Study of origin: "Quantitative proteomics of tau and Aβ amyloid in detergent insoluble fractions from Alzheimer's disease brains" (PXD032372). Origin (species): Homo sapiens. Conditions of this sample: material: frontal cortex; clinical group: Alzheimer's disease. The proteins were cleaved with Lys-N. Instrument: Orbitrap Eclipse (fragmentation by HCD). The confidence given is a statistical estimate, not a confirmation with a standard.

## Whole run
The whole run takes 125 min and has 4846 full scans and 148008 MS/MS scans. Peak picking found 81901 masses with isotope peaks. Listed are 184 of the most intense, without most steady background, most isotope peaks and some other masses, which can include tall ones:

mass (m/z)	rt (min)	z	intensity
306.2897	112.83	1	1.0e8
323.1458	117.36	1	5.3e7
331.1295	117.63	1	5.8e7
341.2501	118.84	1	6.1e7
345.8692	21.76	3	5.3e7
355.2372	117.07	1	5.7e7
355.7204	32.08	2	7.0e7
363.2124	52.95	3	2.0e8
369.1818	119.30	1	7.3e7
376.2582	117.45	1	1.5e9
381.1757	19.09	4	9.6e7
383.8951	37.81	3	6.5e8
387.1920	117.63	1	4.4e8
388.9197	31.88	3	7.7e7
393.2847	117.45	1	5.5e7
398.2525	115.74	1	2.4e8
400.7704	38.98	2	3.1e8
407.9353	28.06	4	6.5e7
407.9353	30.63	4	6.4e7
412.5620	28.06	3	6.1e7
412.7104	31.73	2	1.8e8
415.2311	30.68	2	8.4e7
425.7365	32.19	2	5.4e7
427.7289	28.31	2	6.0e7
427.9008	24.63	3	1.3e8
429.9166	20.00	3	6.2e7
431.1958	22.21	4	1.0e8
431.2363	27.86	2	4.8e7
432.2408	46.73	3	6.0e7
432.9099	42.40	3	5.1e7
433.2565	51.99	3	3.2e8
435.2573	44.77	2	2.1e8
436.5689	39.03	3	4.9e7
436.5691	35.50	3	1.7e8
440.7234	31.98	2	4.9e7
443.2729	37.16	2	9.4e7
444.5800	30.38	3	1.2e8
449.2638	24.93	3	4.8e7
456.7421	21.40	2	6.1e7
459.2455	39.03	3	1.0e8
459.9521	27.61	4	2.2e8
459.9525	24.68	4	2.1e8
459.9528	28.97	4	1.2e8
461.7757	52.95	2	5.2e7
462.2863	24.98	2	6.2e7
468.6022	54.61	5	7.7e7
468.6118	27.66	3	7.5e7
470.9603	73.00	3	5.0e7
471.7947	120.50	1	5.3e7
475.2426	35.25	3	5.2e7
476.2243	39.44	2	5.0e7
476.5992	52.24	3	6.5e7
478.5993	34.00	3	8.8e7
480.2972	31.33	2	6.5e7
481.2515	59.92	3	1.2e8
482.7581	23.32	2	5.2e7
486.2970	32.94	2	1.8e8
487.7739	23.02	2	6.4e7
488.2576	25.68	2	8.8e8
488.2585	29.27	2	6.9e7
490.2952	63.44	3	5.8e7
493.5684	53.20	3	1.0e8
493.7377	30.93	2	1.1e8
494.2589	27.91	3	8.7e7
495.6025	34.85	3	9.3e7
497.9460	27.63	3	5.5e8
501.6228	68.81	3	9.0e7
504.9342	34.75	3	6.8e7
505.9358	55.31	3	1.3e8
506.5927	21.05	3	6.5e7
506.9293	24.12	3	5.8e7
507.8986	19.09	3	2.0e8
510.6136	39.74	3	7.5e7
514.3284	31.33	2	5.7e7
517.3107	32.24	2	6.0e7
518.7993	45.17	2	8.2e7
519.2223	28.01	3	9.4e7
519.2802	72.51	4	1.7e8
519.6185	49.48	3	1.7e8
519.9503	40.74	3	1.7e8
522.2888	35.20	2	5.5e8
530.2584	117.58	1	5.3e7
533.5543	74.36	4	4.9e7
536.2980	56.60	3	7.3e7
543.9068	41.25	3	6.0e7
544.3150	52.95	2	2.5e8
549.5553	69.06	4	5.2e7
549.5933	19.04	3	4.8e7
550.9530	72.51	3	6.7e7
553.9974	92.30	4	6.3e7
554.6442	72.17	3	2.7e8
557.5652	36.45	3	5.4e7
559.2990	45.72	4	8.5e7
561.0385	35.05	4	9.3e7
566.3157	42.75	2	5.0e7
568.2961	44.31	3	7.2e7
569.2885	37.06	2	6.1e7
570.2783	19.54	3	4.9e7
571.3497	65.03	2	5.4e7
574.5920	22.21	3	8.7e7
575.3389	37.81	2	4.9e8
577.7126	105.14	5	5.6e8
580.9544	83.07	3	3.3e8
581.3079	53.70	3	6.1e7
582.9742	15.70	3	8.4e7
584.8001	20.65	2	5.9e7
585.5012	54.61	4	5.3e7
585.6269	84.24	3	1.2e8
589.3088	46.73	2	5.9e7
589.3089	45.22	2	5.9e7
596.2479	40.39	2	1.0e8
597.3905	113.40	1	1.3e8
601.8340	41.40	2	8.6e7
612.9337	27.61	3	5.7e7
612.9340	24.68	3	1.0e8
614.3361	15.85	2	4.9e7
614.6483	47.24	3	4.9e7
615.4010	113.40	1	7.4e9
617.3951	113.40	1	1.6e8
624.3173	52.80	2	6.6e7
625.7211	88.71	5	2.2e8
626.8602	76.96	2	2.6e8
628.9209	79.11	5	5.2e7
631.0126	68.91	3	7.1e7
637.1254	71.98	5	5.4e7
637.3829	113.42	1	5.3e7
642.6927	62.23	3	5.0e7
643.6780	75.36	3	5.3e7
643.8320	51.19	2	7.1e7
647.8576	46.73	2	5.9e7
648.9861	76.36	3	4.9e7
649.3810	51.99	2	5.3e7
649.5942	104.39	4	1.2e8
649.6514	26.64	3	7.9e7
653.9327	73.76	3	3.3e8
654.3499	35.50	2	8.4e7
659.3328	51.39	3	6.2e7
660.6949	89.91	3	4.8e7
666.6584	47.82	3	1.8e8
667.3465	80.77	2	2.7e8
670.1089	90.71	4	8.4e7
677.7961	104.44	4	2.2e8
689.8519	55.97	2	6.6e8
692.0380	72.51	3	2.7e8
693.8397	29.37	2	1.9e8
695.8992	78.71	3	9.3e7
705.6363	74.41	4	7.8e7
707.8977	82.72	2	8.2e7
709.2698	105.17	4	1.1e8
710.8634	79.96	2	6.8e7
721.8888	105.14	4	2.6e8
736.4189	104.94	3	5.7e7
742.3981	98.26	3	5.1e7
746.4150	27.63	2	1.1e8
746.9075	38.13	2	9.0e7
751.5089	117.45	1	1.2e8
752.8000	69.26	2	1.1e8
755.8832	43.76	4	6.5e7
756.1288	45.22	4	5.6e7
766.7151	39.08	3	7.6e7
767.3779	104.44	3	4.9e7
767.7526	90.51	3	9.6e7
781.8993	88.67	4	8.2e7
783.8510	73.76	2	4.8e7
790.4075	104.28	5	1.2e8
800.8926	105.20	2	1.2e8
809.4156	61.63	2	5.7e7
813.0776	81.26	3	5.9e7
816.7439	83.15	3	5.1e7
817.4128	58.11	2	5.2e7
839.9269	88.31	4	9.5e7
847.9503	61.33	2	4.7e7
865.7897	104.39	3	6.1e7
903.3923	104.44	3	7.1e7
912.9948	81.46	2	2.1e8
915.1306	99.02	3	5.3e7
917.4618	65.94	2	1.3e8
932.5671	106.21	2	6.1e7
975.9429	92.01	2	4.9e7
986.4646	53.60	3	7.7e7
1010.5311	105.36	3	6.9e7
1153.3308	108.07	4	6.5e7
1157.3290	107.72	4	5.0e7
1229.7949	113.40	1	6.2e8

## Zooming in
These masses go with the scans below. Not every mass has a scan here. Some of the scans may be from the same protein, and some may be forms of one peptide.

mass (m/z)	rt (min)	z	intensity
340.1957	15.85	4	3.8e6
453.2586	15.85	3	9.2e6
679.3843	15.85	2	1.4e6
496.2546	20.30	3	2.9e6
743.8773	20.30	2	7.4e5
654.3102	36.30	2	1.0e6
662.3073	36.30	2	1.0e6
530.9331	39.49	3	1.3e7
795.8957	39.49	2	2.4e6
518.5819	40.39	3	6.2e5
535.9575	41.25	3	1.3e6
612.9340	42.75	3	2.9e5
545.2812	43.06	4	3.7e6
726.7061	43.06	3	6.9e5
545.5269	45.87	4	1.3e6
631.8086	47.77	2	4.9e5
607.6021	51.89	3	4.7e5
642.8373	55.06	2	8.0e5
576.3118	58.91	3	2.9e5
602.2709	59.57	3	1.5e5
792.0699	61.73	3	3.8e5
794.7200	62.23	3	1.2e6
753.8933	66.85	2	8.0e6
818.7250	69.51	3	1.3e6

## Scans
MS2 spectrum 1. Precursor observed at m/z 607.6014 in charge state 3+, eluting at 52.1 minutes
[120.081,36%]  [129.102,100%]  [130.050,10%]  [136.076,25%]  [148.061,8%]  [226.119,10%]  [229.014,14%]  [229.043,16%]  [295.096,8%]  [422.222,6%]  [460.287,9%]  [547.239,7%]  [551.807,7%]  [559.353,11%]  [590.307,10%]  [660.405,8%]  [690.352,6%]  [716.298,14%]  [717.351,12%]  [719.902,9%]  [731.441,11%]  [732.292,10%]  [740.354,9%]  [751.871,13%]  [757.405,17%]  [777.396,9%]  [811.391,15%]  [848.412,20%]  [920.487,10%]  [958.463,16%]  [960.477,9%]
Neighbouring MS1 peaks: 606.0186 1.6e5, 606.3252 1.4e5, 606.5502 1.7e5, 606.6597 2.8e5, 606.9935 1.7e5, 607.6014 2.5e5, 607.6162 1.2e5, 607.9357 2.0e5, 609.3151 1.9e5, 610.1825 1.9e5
Possible peptides:
1) KAPQEADAFM(ox)GVESGHM: likely, 75%
2) KAPQEADAFMGVESGHM(ox): unlikely, 15%
The peaks do not settle the modification site.
Assigned peaks, assuming the first:
- immonium F, 120.081
- y(7), 716.298
- b(7), 740.354
- b(8), 811.391
- b(9), 958.463

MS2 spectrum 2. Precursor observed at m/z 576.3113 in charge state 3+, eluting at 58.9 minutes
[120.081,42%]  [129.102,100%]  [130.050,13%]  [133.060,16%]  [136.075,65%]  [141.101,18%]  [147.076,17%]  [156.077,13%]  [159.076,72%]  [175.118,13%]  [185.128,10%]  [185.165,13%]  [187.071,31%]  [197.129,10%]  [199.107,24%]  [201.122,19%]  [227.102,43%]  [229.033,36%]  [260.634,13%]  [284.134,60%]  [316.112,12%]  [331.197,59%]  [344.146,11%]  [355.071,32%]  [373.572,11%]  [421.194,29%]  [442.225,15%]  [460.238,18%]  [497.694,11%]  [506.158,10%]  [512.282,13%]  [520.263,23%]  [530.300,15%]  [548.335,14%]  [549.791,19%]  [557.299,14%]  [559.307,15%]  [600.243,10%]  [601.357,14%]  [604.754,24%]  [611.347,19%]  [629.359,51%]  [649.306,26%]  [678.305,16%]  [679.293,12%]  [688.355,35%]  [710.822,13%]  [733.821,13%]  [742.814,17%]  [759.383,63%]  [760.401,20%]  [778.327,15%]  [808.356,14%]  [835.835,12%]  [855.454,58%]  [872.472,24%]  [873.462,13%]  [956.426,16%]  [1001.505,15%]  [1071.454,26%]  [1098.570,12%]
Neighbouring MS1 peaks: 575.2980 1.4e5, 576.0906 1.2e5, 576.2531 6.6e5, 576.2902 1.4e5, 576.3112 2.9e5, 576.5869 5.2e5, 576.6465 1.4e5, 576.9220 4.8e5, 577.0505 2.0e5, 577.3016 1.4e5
Possible peptides:
1) (cam)-KGLSSVPEIAEVEPSK: unlikely, 30%
2) K(cam)GLSSVPEIAEVEPSK: unlikely, 20%
The peaks do not settle the modification site.
Assigned peaks, assuming the first:
- y(1)-H2O, 129.102
- y(3), 331.197
- y(4)-H2O, 442.225
- y(4), 460.238
- b(5)-H2O, 512.282
- b(5), 530.300
- y(10)^2, 549.791
- y(5), 559.307
- b(6)-H2O, 611.347
- b(6), 629.359
- y(6), 688.355
- y(7), 759.383
- b(8), 855.454
- y(8), 872.472
- y(9), 1001.505
- y(10), 1098.570

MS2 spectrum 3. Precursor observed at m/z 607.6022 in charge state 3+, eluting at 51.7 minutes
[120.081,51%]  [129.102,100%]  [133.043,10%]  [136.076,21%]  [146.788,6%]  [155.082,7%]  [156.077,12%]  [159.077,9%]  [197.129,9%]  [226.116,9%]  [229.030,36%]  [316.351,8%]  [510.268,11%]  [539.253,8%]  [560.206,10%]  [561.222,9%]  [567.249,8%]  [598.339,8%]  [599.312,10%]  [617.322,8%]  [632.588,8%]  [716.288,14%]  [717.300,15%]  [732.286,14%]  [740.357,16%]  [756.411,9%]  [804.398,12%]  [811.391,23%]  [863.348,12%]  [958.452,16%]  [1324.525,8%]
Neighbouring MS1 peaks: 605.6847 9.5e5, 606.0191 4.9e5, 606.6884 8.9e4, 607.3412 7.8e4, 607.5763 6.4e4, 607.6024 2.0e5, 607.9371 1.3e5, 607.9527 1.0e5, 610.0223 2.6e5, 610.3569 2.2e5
Possible peptides:
1) KAPQEADAFM(ox)GVESGHM: likely, 80%
2) KAPQEADAFMGVESGHM(ox): unlikely, 10%
The peaks do not settle the modification site.
Assigned peaks, assuming the first:
- immonium F, 120.081
- y(5), 560.206
- b(7), 740.357
- b(8), 811.391
- y(8), 863.348
- b(9), 958.452

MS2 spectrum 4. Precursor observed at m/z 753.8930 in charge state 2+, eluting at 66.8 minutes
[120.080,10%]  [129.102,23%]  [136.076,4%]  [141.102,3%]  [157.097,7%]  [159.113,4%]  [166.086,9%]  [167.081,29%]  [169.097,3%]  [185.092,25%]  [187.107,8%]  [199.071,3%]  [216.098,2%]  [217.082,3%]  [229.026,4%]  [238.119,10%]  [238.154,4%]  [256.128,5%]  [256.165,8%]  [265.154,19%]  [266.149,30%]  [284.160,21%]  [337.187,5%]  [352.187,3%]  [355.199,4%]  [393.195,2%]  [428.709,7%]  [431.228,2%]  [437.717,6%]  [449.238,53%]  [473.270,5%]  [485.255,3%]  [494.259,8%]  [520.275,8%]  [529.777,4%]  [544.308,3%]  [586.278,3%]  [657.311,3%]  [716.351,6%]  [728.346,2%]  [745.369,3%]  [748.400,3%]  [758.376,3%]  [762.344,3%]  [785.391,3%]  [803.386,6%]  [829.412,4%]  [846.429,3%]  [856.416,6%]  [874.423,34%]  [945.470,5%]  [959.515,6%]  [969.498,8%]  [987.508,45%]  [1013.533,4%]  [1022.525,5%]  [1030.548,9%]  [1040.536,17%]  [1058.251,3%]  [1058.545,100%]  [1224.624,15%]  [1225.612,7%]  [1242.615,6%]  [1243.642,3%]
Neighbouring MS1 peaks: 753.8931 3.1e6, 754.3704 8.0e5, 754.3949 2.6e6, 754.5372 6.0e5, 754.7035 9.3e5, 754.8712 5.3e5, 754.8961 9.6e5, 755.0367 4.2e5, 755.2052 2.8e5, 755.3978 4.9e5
Possible peptides:
1) KTTAAGGESALAPSVF: confident, 99%
Assigned peaks:
- immonium F, 120.080
- internal AP-CO, 141.102
- internal PS-CO, 157.097
- internal SV-CO, 159.113
- y(1), 166.086
- internal PS-H2O, 167.081
- internal AP, 169.097
- internal PS, 185.092
- internal SV, 187.107
- internal ES-H2O, 199.071
- internal ES, 217.082
- internal APS-H2O, 238.119
- internal APS, 256.128
- internal ALA, 256.165
- y(2), 265.154
- internal PSV-H2O, 266.149
- internal PSV, 284.160
- y(3), 352.187
- internal APSV, 355.199
- b(9)-H2O^2, 393.195
- b(10)-H2O^2, 428.709
- y(4)-H2O, 431.228
- b(10)^2, 437.717
- y(4), 449.238
- b(5), 473.270
- b(11)-H2O^2, 485.255
- b(11)^2, 494.259
- y(5), 520.275
- b(12)^2, 529.777
- b(8), 716.351
- b(9), 803.386
- a(10), 846.429
- b(10)-H2O, 856.416
- b(10), 874.423
- a(11), 959.515
- b(11)-H2O, 969.498
- b(11), 987.508
- a(12), 1030.548
- b(12)-H2O, 1040.536
- b(12), 1058.545
- b(14)-H2O, 1224.624
- b(14)-NH3, 1225.612

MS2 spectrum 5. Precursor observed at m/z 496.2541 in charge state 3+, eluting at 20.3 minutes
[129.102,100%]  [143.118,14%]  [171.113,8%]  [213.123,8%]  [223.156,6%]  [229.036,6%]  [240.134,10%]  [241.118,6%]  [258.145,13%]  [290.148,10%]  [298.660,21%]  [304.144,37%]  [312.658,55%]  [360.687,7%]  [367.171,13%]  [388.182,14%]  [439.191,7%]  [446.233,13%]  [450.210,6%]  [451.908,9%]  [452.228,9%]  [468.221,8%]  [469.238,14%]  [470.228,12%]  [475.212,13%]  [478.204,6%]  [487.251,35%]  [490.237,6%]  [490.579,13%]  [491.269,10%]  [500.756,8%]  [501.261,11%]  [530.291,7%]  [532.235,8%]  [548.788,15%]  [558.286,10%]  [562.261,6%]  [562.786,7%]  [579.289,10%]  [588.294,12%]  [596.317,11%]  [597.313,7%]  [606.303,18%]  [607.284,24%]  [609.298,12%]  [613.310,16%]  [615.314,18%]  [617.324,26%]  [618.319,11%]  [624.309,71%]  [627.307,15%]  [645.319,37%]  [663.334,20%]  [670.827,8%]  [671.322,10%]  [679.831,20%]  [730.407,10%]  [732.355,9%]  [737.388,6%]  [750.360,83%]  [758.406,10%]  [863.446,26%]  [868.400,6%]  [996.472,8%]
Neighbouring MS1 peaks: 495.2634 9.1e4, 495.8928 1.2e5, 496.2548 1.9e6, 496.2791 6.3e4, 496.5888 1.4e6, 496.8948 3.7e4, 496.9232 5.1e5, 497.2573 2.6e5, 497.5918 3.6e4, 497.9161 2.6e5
Possible peptides:
1) KEASAHISGDKSGLS: confident, 99%
Assigned peaks:
- internal GL-CO, 143.118
- internal GL, 171.113
- b(2)-H2O, 240.134
- b(2)-NH3, 241.118
- b(2), 258.145
- b(6)-NH3^2, 304.144
- b(6)^2, 312.658
- b(7)-NH3^2, 360.687
- y(8)-NH3^2, 367.171
- internal SGDK, 388.182
- b(5)-H2O, 469.238
- b(5)-NH3, 470.228
- b(5), 487.251
- precursor-NH3^3, 490.579
- y(10)^2, 500.756
- b(11)^2, 562.786
- y(6)-H2O, 588.294
- a(6), 596.317
- y(6), 606.303
- b(6)-NH3, 607.284
- y(13)^2, 615.314
- b(6), 624.309
- y(7)-H2O, 645.319
- y(7), 663.334
- y(14)-H2O^2, 670.827
- y(14)-NH3^2, 671.322
- y(14)^2, 679.831
- y(8)-H2O, 732.355
- b(7), 737.388
- y(8), 750.360
- y(9), 863.446
- b(10), 996.472

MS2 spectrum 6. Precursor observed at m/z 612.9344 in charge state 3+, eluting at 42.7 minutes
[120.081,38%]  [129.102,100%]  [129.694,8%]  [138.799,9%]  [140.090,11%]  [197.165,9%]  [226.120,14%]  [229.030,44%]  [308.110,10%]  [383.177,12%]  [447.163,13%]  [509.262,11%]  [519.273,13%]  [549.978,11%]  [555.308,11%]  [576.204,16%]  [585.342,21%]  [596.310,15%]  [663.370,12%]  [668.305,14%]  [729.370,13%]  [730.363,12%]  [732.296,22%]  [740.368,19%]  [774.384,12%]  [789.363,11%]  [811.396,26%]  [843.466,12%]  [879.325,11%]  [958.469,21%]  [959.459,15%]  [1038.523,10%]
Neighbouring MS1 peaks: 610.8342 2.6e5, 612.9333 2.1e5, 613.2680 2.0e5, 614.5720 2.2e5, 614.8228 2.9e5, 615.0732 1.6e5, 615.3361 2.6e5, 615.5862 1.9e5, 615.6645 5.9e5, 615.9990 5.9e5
Possible peptides:
1) KAPQEADAFM(ox)GVESGHM(ox): probable, 90%
Assigned peaks:
- immonium F, 120.081
- y(4), 447.163
- y(5), 576.204
- y(7), 732.296
- b(7), 740.368
- b(8), 811.396
- y(8), 879.325
- b(9), 958.469

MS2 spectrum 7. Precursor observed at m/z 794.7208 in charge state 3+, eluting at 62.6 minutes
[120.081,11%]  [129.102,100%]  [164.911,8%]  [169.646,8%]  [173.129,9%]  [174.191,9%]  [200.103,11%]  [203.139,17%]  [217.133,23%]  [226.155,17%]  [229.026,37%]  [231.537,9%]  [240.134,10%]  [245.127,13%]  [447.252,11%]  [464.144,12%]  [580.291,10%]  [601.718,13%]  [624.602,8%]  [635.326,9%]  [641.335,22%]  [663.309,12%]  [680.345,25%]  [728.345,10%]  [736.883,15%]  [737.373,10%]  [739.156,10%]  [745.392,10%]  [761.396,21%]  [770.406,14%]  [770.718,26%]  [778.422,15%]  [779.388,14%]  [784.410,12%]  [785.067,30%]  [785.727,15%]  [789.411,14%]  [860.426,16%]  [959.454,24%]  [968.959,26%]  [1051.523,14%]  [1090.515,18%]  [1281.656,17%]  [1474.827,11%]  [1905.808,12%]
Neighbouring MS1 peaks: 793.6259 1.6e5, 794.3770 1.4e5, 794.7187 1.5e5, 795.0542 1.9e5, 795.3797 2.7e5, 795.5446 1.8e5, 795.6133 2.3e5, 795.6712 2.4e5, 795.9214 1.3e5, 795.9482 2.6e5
Possible peptides:
1) KVKATGEESTQAEISC(cam)ESPFLA: probable, 90%
Assigned peaks:
- immonium F, 120.081
- y(2), 203.139
- y(4), 447.252
- b(11)^2, 580.291
- b(13)^2, 680.345
- b(14)^2, 736.883
- b(16)^2, 860.426
- b(18)-H2O^2, 959.454
- b(20)^2, 1090.515

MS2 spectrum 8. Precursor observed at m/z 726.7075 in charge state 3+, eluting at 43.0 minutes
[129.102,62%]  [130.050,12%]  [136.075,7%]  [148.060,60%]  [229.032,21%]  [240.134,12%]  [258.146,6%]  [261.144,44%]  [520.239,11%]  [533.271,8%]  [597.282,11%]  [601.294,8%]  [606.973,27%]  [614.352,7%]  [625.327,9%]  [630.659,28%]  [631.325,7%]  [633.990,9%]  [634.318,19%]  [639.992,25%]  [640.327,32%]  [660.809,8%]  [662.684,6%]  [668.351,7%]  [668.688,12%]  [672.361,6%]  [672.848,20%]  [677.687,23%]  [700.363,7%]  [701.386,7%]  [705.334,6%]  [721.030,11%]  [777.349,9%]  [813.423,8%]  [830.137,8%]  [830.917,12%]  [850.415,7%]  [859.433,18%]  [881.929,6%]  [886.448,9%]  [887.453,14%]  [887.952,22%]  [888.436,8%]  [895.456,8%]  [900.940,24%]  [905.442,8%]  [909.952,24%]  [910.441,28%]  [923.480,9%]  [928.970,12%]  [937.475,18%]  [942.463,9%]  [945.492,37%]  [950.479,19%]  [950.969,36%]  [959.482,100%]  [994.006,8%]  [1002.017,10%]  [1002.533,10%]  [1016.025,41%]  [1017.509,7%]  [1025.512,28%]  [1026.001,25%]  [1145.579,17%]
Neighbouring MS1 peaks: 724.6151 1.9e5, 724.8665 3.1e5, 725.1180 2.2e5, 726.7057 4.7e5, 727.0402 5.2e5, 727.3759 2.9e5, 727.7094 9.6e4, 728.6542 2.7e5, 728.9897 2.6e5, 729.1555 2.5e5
Possible peptides:
1) KEFDQEKKANDRLDTVLE: confident, 99%
Assigned peaks:
- y(1)-H2O, 130.050
- y(1), 148.060
- b(2)-H2O, 240.134
- b(2), 258.146
- y(2), 261.144
- b(4), 520.239
- b(10)-NH3^2, 601.294
- y(12)^2, 701.386
- precursor-NH3^3, 721.030
- b(6), 777.349
- b(14)-H2O^2, 850.415
- b(14)^2, 859.433
- y(15)^2, 887.453
- y(15)^2 13C, 887.952
- b(15)-H2O^2, 900.940
- b(7), 905.442
- b(15)^2, 909.952
- b(16)-H2O^2, 950.479
- b(16)-NH3^2, 950.969
- b(16)^2, 959.482
- b(17)^2, 1016.025
- y(17)^2, 1025.512
- y(10), 1145.579

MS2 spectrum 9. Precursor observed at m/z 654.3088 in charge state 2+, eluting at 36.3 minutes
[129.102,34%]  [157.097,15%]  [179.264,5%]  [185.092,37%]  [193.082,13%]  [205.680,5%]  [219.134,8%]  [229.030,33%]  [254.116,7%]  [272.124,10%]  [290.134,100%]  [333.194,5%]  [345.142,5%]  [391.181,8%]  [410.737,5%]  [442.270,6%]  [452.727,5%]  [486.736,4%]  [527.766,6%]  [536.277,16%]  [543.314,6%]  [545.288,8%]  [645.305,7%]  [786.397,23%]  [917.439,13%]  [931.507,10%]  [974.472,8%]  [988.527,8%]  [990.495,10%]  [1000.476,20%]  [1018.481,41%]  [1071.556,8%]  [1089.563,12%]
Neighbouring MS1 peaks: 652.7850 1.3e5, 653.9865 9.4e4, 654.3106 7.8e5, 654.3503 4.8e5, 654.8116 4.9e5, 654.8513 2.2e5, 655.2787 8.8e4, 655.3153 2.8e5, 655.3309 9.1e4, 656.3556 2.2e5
Possible peptides:
1) KLEATQDMTPSS: confident, 99%
Assigned peaks:
- internal PS-CO, 157.097
- internal PS, 185.092
- y(2), 193.082
- y(3)-H2O, 272.124
- y(3), 290.134
- internal TQD, 345.142
- y(4), 391.181
- b(4), 442.270
- b(5), 543.314
- precursor-H2O^2, 645.305
- b(7), 786.397
- b(8), 917.439
- a(9), 990.495
- b(9)-H2O, 1000.476
- b(9), 1018.481

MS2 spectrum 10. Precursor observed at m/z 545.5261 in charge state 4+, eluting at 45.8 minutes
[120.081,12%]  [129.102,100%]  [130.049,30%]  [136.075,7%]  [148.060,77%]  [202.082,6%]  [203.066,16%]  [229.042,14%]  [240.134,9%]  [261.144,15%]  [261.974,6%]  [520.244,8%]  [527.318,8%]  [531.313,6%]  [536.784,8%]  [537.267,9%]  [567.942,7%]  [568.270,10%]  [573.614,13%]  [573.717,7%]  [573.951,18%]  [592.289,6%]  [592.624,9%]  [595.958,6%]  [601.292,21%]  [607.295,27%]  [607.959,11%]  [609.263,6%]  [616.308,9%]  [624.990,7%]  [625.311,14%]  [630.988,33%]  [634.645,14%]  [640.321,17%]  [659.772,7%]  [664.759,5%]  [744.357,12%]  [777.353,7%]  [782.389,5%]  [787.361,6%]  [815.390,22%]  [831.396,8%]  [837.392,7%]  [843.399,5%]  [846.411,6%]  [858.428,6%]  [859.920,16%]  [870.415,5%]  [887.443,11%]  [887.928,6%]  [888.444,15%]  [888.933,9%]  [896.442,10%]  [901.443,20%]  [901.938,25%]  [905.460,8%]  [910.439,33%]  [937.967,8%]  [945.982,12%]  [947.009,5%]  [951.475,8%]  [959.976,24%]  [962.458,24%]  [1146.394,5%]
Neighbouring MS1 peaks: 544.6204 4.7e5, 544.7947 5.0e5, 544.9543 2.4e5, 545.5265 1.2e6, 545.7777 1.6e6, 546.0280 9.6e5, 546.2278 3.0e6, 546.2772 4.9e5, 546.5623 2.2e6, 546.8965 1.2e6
Compared with scan 8, the neutral mass is about 0.97 Da heavier. Shared peaks include scan 8's b(4), b(6), y(1) and y(2). Shifted by that mass, divided by the ion's charge: scan 8's b(14)^2 to 859.920, b(15)^2 to 910.439, b(16)^2 to 959.976, y(15)^2 to 887.928.
Possible peptides:
1) KEFDQEKKAN(deam)DRLDTVLE: likely, 75%
Assigned peaks:
- immonium F, 120.081
- y(1)-H2O, 130.049
- y(1), 148.060
- b(2)-H2O, 240.134
- y(2), 261.144
- b(4), 520.244
- b(14)^3, 573.614
- b(14)^3 13C, 573.951
- y(15)^3, 592.289
- y(15)^3 13C, 592.624
- b(10)-H2O^2, 601.292
- b(15)^3, 607.295
- b(16)^3, 640.321
- b(6), 777.353
- b(14)^2, 859.920
- y(15)^2, 887.928
- b(15)-H2O^2, 901.443
- b(15)-NH3^2, 901.938
- b(15)^2, 910.439
- b(16)-NH3^2, 951.475
- b(16)^2, 959.976

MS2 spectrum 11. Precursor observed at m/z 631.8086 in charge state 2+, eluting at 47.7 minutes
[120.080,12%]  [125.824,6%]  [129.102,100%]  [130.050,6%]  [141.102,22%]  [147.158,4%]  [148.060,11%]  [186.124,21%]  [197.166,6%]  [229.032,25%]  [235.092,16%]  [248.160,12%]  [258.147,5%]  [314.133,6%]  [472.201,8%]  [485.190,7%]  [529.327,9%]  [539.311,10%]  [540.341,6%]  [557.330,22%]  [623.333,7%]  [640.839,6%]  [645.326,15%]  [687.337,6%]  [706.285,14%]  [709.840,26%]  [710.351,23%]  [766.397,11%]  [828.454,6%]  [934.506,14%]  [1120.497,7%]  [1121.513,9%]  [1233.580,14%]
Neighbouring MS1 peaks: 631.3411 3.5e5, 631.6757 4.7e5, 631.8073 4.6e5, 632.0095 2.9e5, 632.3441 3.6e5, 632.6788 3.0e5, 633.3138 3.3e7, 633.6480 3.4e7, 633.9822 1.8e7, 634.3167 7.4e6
Possible peptides:
1) KDLSIPTDASSE: probable, 90%
Assigned peaks:
- y(1)-H2O, 130.050
- y(1), 148.060
- y(2), 235.092
- b(5)-H2O, 539.311
- b(5), 557.330
- y(7), 706.285

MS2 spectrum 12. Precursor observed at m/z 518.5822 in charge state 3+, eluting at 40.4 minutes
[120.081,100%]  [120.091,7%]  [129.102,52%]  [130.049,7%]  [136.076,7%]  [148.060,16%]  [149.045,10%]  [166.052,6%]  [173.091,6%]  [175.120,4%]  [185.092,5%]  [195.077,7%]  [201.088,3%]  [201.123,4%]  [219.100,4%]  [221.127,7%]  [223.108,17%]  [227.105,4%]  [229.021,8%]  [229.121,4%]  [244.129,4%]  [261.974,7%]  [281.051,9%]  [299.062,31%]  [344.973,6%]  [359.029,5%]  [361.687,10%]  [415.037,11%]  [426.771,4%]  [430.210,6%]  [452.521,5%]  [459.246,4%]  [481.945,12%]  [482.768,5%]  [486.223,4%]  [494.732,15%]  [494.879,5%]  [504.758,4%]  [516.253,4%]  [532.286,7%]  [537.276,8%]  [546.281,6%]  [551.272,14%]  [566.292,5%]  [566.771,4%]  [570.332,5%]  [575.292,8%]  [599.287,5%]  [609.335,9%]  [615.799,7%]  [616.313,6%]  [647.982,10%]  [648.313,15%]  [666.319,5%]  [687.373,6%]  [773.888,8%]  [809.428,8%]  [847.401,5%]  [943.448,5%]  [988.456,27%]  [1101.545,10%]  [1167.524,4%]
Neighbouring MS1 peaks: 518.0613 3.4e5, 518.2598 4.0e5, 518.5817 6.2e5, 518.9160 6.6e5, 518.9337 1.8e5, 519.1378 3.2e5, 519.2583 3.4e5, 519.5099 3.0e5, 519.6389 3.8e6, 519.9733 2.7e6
Possible peptides:
1) KKTEEAGDEIETFG: confident, 99%
Assigned peaks:
- immonium F, 120.081
- b(2)^2, 129.102
- internal EA-CO, 173.091
- internal EA, 201.088
- y(2), 223.108
- b(8)^2, 430.210
- b(9)-NH3^2, 486.223
- b(9)^2, 494.732
- b(10)^2, 551.272
- b(11)^2, 615.799
- b(12)^2, 666.319
- b(6), 687.373
- b(9), 988.456
- b(10), 1101.545

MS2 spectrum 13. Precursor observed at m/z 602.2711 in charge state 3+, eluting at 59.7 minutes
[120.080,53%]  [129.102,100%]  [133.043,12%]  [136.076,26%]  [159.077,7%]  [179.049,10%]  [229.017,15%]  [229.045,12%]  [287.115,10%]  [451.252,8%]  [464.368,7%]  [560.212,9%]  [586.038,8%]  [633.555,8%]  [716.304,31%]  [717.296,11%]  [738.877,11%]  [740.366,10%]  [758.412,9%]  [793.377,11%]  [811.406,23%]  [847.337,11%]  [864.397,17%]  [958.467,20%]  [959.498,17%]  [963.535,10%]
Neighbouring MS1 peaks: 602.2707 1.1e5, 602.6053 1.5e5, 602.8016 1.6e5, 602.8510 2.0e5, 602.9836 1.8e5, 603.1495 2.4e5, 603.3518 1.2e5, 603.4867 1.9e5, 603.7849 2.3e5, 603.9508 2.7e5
Compared with scan 6, this peptide measures about 31.99 Da lighter. Shared peaks include that scan's b(7), b(8) and b(9). Shifted by that mass: scan 6's y(8) to 847.337.
Possible peptides:
1) KAPQEADAFMGVESGHM: probable, 90%
Assigned peaks:
- immonium F, 120.080
- y(2), 287.115
- y(5), 560.212
- y(7), 716.304
- b(7), 740.366
- b(8)-H2O, 793.377
- b(8), 811.406
- y(8), 847.337
- b(9), 958.467

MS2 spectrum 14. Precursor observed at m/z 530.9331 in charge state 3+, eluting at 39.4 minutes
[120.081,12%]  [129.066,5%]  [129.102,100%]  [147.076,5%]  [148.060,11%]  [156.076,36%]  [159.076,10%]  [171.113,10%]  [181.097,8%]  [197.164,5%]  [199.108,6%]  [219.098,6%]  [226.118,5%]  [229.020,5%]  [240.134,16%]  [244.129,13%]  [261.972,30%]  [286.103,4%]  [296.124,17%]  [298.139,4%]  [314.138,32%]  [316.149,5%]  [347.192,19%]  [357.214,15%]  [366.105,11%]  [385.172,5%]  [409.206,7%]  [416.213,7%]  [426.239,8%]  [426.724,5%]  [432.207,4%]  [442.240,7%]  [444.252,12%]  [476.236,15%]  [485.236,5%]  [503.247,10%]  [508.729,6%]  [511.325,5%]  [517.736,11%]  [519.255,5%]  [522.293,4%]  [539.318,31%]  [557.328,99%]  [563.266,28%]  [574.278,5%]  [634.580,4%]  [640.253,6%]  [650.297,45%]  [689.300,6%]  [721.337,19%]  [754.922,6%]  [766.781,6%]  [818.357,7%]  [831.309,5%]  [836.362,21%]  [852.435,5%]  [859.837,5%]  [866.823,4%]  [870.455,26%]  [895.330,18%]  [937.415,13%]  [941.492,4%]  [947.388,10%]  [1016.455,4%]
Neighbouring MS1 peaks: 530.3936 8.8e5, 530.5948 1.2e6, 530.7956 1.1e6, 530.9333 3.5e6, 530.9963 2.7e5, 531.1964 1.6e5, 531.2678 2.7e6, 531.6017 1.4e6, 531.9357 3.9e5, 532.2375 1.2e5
Compared with scan 11, the neutral mass is about 328.17 Da heavier. Recurring here: scan 11's b(5) and y(1). Moved by the same mass: that scan's y(2) to 563.266 (y(5) here).
Possible peptides:
1) KDLSIPTDASSEKAE: confident, 99%
Assigned peaks:
- y(1), 148.060
- internal AS, 159.076
- internal PT-CO, 171.113
- internal PT-H2O, 181.097
- internal PT, 199.108
- y(2), 219.098
- b(2)-H2O, 226.118
- b(2), 244.129
- internal DLS-H2O, 298.139
- internal DLS, 316.149
- y(3), 347.192
- b(3), 357.214
- internal PTDA, 385.172
- internal SEKA, 416.213
- b(4)-H2O, 426.239
- b(8)-H2O^2, 426.724
- internal SSEK, 432.207
- b(4), 444.252
- y(4), 476.236
- y(10)-H2O^2, 508.729
- y(10)^2, 517.736
- b(5)-H2O, 539.318
- b(5), 557.328
- y(5), 563.266
- y(11)^2, 574.278
- y(6), 650.297
- y(7), 721.337
- y(8)-H2O, 818.357
- y(8), 836.362
- b(8)-H2O, 852.435
- b(8), 870.455
- y(9), 937.415
- b(9), 941.492
- y(10)-H2O, 1016.455

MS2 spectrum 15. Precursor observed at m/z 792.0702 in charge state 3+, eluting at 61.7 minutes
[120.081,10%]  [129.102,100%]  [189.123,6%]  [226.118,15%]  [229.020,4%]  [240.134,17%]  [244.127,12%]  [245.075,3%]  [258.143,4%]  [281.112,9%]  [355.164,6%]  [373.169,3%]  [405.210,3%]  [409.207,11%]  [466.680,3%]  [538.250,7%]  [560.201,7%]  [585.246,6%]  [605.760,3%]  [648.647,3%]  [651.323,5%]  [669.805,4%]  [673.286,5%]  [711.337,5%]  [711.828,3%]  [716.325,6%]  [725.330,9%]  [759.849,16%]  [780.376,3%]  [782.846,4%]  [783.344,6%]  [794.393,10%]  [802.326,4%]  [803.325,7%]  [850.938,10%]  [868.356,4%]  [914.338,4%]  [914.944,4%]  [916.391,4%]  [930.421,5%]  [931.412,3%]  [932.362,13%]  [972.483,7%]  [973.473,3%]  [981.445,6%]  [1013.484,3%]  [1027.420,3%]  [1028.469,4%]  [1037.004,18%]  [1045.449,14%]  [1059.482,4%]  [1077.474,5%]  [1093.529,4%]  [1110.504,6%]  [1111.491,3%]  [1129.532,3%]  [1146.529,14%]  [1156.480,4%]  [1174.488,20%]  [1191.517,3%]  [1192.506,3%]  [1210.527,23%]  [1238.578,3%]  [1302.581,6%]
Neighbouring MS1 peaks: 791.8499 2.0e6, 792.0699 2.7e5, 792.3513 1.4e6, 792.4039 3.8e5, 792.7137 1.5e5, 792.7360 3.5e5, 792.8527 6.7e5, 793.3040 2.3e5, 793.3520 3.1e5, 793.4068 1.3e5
Possible peptides:
1) KADEGKKETSPESSLIQDEIAV: possible, 60%
Assigned peaks:
- y(2), 189.123
- b(15)^2, 794.393
- b(16)^2, 850.938
- b(18)^2, 972.483
- b(19)^2, 1037.004
- b(20)^2, 1093.529

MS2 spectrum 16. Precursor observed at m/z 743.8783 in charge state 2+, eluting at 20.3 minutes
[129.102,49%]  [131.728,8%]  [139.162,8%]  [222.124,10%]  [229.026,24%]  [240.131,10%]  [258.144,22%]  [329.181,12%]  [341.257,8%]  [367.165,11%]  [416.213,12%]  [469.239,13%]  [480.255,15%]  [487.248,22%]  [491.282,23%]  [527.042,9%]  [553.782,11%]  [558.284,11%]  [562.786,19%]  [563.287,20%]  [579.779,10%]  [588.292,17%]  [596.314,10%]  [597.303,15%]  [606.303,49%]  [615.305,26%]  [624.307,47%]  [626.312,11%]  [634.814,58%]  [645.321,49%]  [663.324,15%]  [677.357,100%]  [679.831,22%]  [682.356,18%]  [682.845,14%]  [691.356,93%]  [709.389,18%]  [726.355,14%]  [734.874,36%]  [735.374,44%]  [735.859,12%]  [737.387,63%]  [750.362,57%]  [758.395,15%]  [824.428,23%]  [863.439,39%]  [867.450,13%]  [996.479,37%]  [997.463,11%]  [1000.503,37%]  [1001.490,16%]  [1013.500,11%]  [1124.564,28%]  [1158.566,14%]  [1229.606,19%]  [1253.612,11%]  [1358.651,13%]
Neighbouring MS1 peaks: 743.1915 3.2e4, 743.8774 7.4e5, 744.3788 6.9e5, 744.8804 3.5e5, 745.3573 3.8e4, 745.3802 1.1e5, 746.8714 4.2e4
The same neutral mass as scan 5, at another charge and at about the same time. Shared peaks include scan 5's b(10), b(11)^2, y(6), y(7), y(8), y(9), y(13)^2 and y(14)^2.
Possible peptides:
1) KEASAHISGDKSGLS: confident, 99%
Assigned peaks:
- b(2)-H2O, 240.131
- b(2), 258.144
- b(3), 329.181
- y(8)-NH3^2, 367.165
- b(4), 416.213
- b(5)-H2O, 469.239
- b(5), 487.248
- y(5), 491.282
- b(11)-H2O^2, 553.782
- b(11)^2, 562.786
- b(11)^2 13C, 563.287
- y(6)-H2O, 588.292
- a(6), 596.314
- b(12)-H2O^2, 597.303
- y(6), 606.303
- y(13)^2, 615.305
- b(6), 624.307
- b(13)^2, 634.814
- y(7)-H2O, 645.321
- y(7), 663.324
- y(14)^2, 679.831
- b(14)-H2O^2, 682.356
- b(14)-NH3^2, 682.845
- b(14)^2, 691.356
- precursor-H2O^2, 734.874
- precursor-NH3^2, 735.374
- b(7), 737.387
- y(8), 750.362
- b(8), 824.428
- y(9), 863.439
- b(10), 996.479
- y(10), 1000.503
- b(11), 1124.564
- y(12), 1158.566
- y(13), 1229.606
- y(14), 1358.651

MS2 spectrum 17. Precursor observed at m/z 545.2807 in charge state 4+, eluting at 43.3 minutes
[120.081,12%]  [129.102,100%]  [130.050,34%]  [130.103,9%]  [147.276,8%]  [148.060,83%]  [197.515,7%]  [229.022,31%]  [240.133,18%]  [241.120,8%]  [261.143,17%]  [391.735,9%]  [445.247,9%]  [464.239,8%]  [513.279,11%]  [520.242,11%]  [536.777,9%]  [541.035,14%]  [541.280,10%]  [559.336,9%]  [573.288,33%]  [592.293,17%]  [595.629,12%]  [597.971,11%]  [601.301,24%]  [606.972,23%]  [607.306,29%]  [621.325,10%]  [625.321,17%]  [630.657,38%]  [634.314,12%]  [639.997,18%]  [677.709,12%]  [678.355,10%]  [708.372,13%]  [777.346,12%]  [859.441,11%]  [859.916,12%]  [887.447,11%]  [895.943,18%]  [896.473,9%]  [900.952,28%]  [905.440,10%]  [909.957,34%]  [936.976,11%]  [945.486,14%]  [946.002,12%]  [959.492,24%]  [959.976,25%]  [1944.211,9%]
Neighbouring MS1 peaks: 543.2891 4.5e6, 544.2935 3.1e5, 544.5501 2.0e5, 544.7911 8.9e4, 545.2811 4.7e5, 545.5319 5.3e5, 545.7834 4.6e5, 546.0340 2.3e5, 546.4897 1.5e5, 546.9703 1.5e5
The same neutral mass as scan 8, at another charge and at about the same time. The peaks in common include scan 8's b(6), b(7), b(14)^2, b(15)^2, b(16)^2, y(1), y(2) and y(15)^2.
Possible peptides:
1) KEFDQEKKANDRLDTVLE: confident, 99%
Assigned peaks:
- immonium F, 120.081
- y(1)-H2O, 130.050
- y(1), 148.060
- b(2)-H2O, 240.133
- b(2)-NH3, 241.120
- y(2), 261.143
- b(4), 520.242
- precursor-NH3^4, 541.035
- y(10)^2, 573.288
- b(10)-NH3^2, 601.301
- b(15)^3, 606.972
- b(15)^3 13C, 607.306
- b(16)^3, 639.997
- b(6), 777.346
- b(14)^2, 859.441
- y(15)^2, 887.447
- b(15)-H2O^2, 900.952
- b(7), 905.440
- b(15)^2, 909.957
- b(16)^2, 959.492

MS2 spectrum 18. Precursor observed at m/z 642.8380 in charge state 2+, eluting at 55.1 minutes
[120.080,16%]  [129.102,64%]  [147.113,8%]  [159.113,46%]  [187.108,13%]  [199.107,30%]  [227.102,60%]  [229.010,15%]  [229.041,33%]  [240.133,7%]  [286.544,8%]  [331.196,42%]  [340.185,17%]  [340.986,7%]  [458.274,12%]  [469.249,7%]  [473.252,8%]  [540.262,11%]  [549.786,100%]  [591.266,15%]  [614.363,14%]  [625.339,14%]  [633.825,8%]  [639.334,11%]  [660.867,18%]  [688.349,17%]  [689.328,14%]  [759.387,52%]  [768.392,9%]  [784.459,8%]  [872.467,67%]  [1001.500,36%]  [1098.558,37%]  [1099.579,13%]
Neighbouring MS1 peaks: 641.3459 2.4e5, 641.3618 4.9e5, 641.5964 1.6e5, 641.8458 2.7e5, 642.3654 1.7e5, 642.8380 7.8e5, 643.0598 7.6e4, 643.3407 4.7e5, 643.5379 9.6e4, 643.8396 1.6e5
Possible peptides:
1) SVPEIAEVEPSK: confident, 99%
Assigned peaks:
- y(1)-H2O, 129.102
- y(1), 147.113
- a(2), 159.113
- b(2), 187.108
- internal PE-CO, 199.107
- internal PE, 227.102
- y(3), 331.196
- internal PEI, 340.185
- internal PEIAE, 540.262
- y(10)^2, 549.786
- precursor-H2O^2, 633.825
- internal PEIAEV, 639.334
- y(6), 688.349
- y(7), 759.387
- y(8), 872.467
- y(9), 1001.500
- y(10), 1098.558

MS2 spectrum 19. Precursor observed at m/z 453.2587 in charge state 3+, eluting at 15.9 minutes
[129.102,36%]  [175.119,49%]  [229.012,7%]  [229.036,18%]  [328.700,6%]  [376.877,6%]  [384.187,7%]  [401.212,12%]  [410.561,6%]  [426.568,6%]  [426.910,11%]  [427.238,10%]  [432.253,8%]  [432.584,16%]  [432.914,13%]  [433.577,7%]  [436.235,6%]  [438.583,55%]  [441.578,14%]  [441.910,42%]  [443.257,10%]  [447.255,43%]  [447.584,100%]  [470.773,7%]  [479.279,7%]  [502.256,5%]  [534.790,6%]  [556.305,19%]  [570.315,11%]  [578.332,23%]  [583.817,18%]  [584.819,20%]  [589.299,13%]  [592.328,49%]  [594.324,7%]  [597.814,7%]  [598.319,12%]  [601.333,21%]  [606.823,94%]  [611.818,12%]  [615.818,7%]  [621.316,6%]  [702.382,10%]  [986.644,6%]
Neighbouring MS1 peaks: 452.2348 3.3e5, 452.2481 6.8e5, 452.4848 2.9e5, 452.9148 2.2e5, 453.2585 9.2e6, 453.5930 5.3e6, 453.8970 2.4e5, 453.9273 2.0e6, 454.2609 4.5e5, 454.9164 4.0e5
Possible peptides:
1) KTGRGRISTPER: probable, 90%
Assigned peaks:
- y(1), 175.119
- b(6)^2, 328.700
- y(10)^3, 376.877
- y(3)-NH3, 384.187
- y(3), 401.212
- y(11)^3, 410.561
- precursor-H2O^3, 447.255
- precursor-NH3^3, 447.584
- b(9)-NH3^2, 470.773
- b(9)^2, 479.279
- y(4), 502.256
- y(10)-NH3^2, 556.305
- b(11)-NH3^2, 583.817
- y(5), 589.299
- b(11)^2, 592.328
- y(11)-NH3^2, 606.823
- y(6), 702.382

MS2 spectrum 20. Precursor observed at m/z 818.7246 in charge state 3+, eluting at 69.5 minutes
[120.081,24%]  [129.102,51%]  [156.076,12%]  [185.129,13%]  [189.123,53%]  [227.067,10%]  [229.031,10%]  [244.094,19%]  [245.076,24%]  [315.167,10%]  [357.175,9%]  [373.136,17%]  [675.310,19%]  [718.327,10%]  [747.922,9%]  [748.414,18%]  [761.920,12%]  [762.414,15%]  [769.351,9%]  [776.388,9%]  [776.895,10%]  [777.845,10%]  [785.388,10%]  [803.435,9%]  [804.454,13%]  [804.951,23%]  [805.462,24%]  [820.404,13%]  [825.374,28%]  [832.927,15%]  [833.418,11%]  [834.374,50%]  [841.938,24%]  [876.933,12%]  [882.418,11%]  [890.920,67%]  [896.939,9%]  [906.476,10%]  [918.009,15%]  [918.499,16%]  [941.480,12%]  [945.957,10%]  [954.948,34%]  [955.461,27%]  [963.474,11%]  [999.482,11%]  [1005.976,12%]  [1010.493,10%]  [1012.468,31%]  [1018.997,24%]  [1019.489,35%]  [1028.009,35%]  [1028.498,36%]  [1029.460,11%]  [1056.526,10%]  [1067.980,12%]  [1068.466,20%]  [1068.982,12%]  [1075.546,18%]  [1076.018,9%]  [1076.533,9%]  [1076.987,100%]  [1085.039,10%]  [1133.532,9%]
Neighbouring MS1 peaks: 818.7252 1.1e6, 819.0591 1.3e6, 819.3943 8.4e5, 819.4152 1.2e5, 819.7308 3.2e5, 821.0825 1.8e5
Possible peptides:
1) KADEGKKETS(ph)PESSLIQDEIAV: possible, 60%
2) KADEGKKETSPES(ph)SLIQDEIAV: unlikely, 10%
3) KADEGKKET(ph)SPESSLIQDEIAV: unlikely, 5%
4) KADEGKKETSPESS(ph)LIQDEIAV: unlikely, 5%
The peaks do not settle the modification site.
Assigned peaks, assuming the first:
- internal IA, 185.129
- y(2), 189.123
- internal DE-H2O, 227.067
- internal QD, 244.094
- internal DE, 245.076
- b(3), 315.167
- internal IQD, 357.175
- internal QDE, 373.136
- b(14)^2, 777.845
- b(15)-H3PO4^2, 785.388
- b(15)-H2O^2, 825.374
- b(15)^2, 834.374
- b(16)-H3PO4^2, 841.938
- b(16)-NH3^2, 882.418
- b(16)^2, 890.920
- b(17)-H2O^2, 945.957
- b(17)^2, 954.948
- b(18)-H3PO4^2, 963.474
- y(18)^2, 1005.976
- b(18)^2, 1012.468
- b(19)-H3PO4^2, 1028.009
- b(10)-H3PO4, 1056.526
- b(19)-H2O^2, 1067.980
- b(19)-NH3^2, 1068.466
- b(19)^2, 1076.987
- b(20)^2, 1133.532

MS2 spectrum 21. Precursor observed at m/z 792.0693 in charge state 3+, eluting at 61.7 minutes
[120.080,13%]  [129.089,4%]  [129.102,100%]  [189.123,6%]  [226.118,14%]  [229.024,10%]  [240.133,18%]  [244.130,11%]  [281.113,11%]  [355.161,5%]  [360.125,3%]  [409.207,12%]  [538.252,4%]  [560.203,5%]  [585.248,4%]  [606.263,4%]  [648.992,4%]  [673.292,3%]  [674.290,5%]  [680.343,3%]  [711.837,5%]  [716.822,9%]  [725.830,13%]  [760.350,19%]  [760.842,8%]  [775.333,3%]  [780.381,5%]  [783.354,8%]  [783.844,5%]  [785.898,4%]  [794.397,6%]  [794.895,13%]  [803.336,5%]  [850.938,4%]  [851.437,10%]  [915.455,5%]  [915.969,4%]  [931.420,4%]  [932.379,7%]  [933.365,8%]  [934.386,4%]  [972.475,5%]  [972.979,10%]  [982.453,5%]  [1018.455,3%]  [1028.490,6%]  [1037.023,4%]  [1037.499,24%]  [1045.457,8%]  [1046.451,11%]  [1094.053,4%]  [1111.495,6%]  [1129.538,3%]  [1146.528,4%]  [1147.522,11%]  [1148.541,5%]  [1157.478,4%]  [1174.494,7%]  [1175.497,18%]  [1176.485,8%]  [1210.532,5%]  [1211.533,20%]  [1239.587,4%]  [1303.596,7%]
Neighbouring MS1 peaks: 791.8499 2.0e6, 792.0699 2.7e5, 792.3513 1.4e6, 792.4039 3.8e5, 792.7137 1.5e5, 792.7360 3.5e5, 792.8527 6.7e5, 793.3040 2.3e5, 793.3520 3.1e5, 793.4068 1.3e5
Possible peptides:
1) KADEGKKETSPESSLIQDEIAV: possible, 60%
Assigned peaks:
- y(2), 189.123
- b(15)^2, 794.397
- b(16)^2, 850.938
- b(18)^2, 972.475
- b(18)^2 13C, 972.979
- b(19)-NH3^2, 1028.490

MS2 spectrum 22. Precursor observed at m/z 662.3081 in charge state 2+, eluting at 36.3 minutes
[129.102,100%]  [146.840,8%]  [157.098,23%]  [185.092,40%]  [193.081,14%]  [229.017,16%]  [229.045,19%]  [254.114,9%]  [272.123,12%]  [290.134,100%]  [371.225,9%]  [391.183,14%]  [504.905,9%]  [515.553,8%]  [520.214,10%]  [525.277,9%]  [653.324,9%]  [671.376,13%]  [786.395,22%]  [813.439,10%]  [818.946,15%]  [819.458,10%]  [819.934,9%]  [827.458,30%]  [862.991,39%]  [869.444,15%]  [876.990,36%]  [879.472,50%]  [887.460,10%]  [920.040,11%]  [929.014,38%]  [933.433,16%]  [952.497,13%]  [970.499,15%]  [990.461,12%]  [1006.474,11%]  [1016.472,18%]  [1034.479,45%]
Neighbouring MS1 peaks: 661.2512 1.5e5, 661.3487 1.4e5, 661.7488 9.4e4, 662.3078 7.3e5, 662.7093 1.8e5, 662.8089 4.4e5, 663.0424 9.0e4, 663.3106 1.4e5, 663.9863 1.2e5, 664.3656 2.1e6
Against scan 9, the neutral mass is about 16.00 Da heavier. The peaks in common include that scan's b(7), y(2), y(3) and y(4). Moved by the same mass: scan 9's b(8) to 933.433, b(9) to 1034.479.
Possible peptides:
1) KLEATQDM(ox)TPSS: confident, 99%
Assigned peaks:
- y(2), 193.081
- y(3)-H2O, 272.123
- y(3), 290.134
- b(3), 371.225
- y(4), 391.183
- b(6), 671.376
- b(7), 786.395
- b(8), 933.433
- b(9)-H2O, 1016.472
- b(9), 1034.479

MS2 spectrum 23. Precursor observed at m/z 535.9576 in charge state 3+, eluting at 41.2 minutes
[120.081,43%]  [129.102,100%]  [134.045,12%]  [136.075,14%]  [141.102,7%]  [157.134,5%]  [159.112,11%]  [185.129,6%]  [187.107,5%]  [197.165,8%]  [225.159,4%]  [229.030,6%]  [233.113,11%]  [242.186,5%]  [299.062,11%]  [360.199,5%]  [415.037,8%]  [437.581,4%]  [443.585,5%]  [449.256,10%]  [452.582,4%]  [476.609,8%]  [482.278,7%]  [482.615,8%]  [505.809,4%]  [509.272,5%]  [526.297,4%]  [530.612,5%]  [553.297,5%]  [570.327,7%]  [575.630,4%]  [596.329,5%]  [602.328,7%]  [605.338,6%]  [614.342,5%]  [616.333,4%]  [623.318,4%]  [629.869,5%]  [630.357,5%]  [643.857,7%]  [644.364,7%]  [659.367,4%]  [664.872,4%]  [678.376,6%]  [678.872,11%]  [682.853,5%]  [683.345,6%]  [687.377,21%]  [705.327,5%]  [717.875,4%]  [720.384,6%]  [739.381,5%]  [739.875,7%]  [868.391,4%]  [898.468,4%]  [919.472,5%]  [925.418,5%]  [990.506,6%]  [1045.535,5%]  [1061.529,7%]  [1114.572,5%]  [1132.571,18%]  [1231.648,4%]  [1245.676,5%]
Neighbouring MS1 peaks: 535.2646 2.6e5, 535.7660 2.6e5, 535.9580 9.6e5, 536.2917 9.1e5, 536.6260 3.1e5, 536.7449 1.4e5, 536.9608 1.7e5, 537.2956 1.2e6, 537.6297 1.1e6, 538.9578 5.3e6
Possible peptides:
1) KLAAAGRVKDEFSVD: confident, 99%
Assigned peaks:
- immonium F, 120.081
- y(1), 134.045
- b(2)-NH3, 225.159
- y(2), 233.113
- b(2), 242.186
- b(10)^2, 505.809
- b(11)^2, 570.327
- b(12)^2, 643.857
- b(12)^2 13C, 644.364
- b(13)-H2O^2, 678.376
- b(13)-NH3^2, 678.872
- y(13)^2, 682.853
- b(13)^2, 687.377
- y(14)^2, 739.381

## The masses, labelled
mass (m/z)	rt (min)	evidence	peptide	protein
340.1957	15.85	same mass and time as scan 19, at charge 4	KTGRGRISTPER	MAP2
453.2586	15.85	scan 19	KTGRGRISTPER	MAP2
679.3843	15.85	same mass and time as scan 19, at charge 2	KTGRGRISTPER	MAP2
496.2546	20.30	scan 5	KEASAHISGDKSGLS	MAP2
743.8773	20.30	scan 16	KEASAHISGDKSGLS	MAP2
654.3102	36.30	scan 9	KLEATQDMTPSS	MAP2
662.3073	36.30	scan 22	KLEATQDM(ox)TPSS	MAP2
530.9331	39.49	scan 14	KDLSIPTDASSEKAE	MAP2
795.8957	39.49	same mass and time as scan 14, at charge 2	KDLSIPTDASSEKAE	MAP2
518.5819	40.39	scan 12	KKTEEAGDEIETFG	MAP2
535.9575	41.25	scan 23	KLAAAGRVKDEFSVD	MAP2
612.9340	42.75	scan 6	KAPQEADAFM(ox)GVESGHM(ox)	MAP2
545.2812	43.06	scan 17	KEFDQEKKANDRLDTVLE	MAP2
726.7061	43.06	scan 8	KEFDQEKKANDRLDTVLE	MAP2
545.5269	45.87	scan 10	KEFDQEKKAN(deam)DRLDTVLE (uncertain)	MAP2, if the peptide is right
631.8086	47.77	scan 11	KDLSIPTDASSE	MAP2
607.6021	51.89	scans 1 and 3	KAPQEADAFM(ox)GVESGHM (site uncertain)	MAP2
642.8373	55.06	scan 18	SVPEIAEVEPSK	MAP2
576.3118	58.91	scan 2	(cam)-KGLSSVPEIAEVEPSK (only a guess)	MAP2, if the peptide is right
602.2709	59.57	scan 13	KAPQEADAFMGVESGHM	MAP2
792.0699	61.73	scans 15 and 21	KADEGKKETSPESSLIQDEIAV (uncertain)	MAP2, if the peptide is right
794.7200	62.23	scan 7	KVKATGEESTQAEISC(cam)ESPFLA	MAP2
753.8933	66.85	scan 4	KTTAAGGESALAPSVF	MAP2
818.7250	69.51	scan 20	KADEGKKETS(ph)PESSLIQDEIAV (site uncertain)	MAP2

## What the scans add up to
- Scans 1, 3, 4, 5, 6, 7, 8, 9, 11, 12, 13, 14, 16, 17, 18, 19, 20, 22 and 23: 13 peptides of Microtubule-associated protein 2 (MAP2, P11137). These scans cover residues 771-792, 918-965, 978-991, 1002-1016, 1021-1032, 1071-1099, 1146-1167, 1432-1443 and 1505-1520 of its 1827 residues. Scans 2, 10, 15 and 21 may belong here too.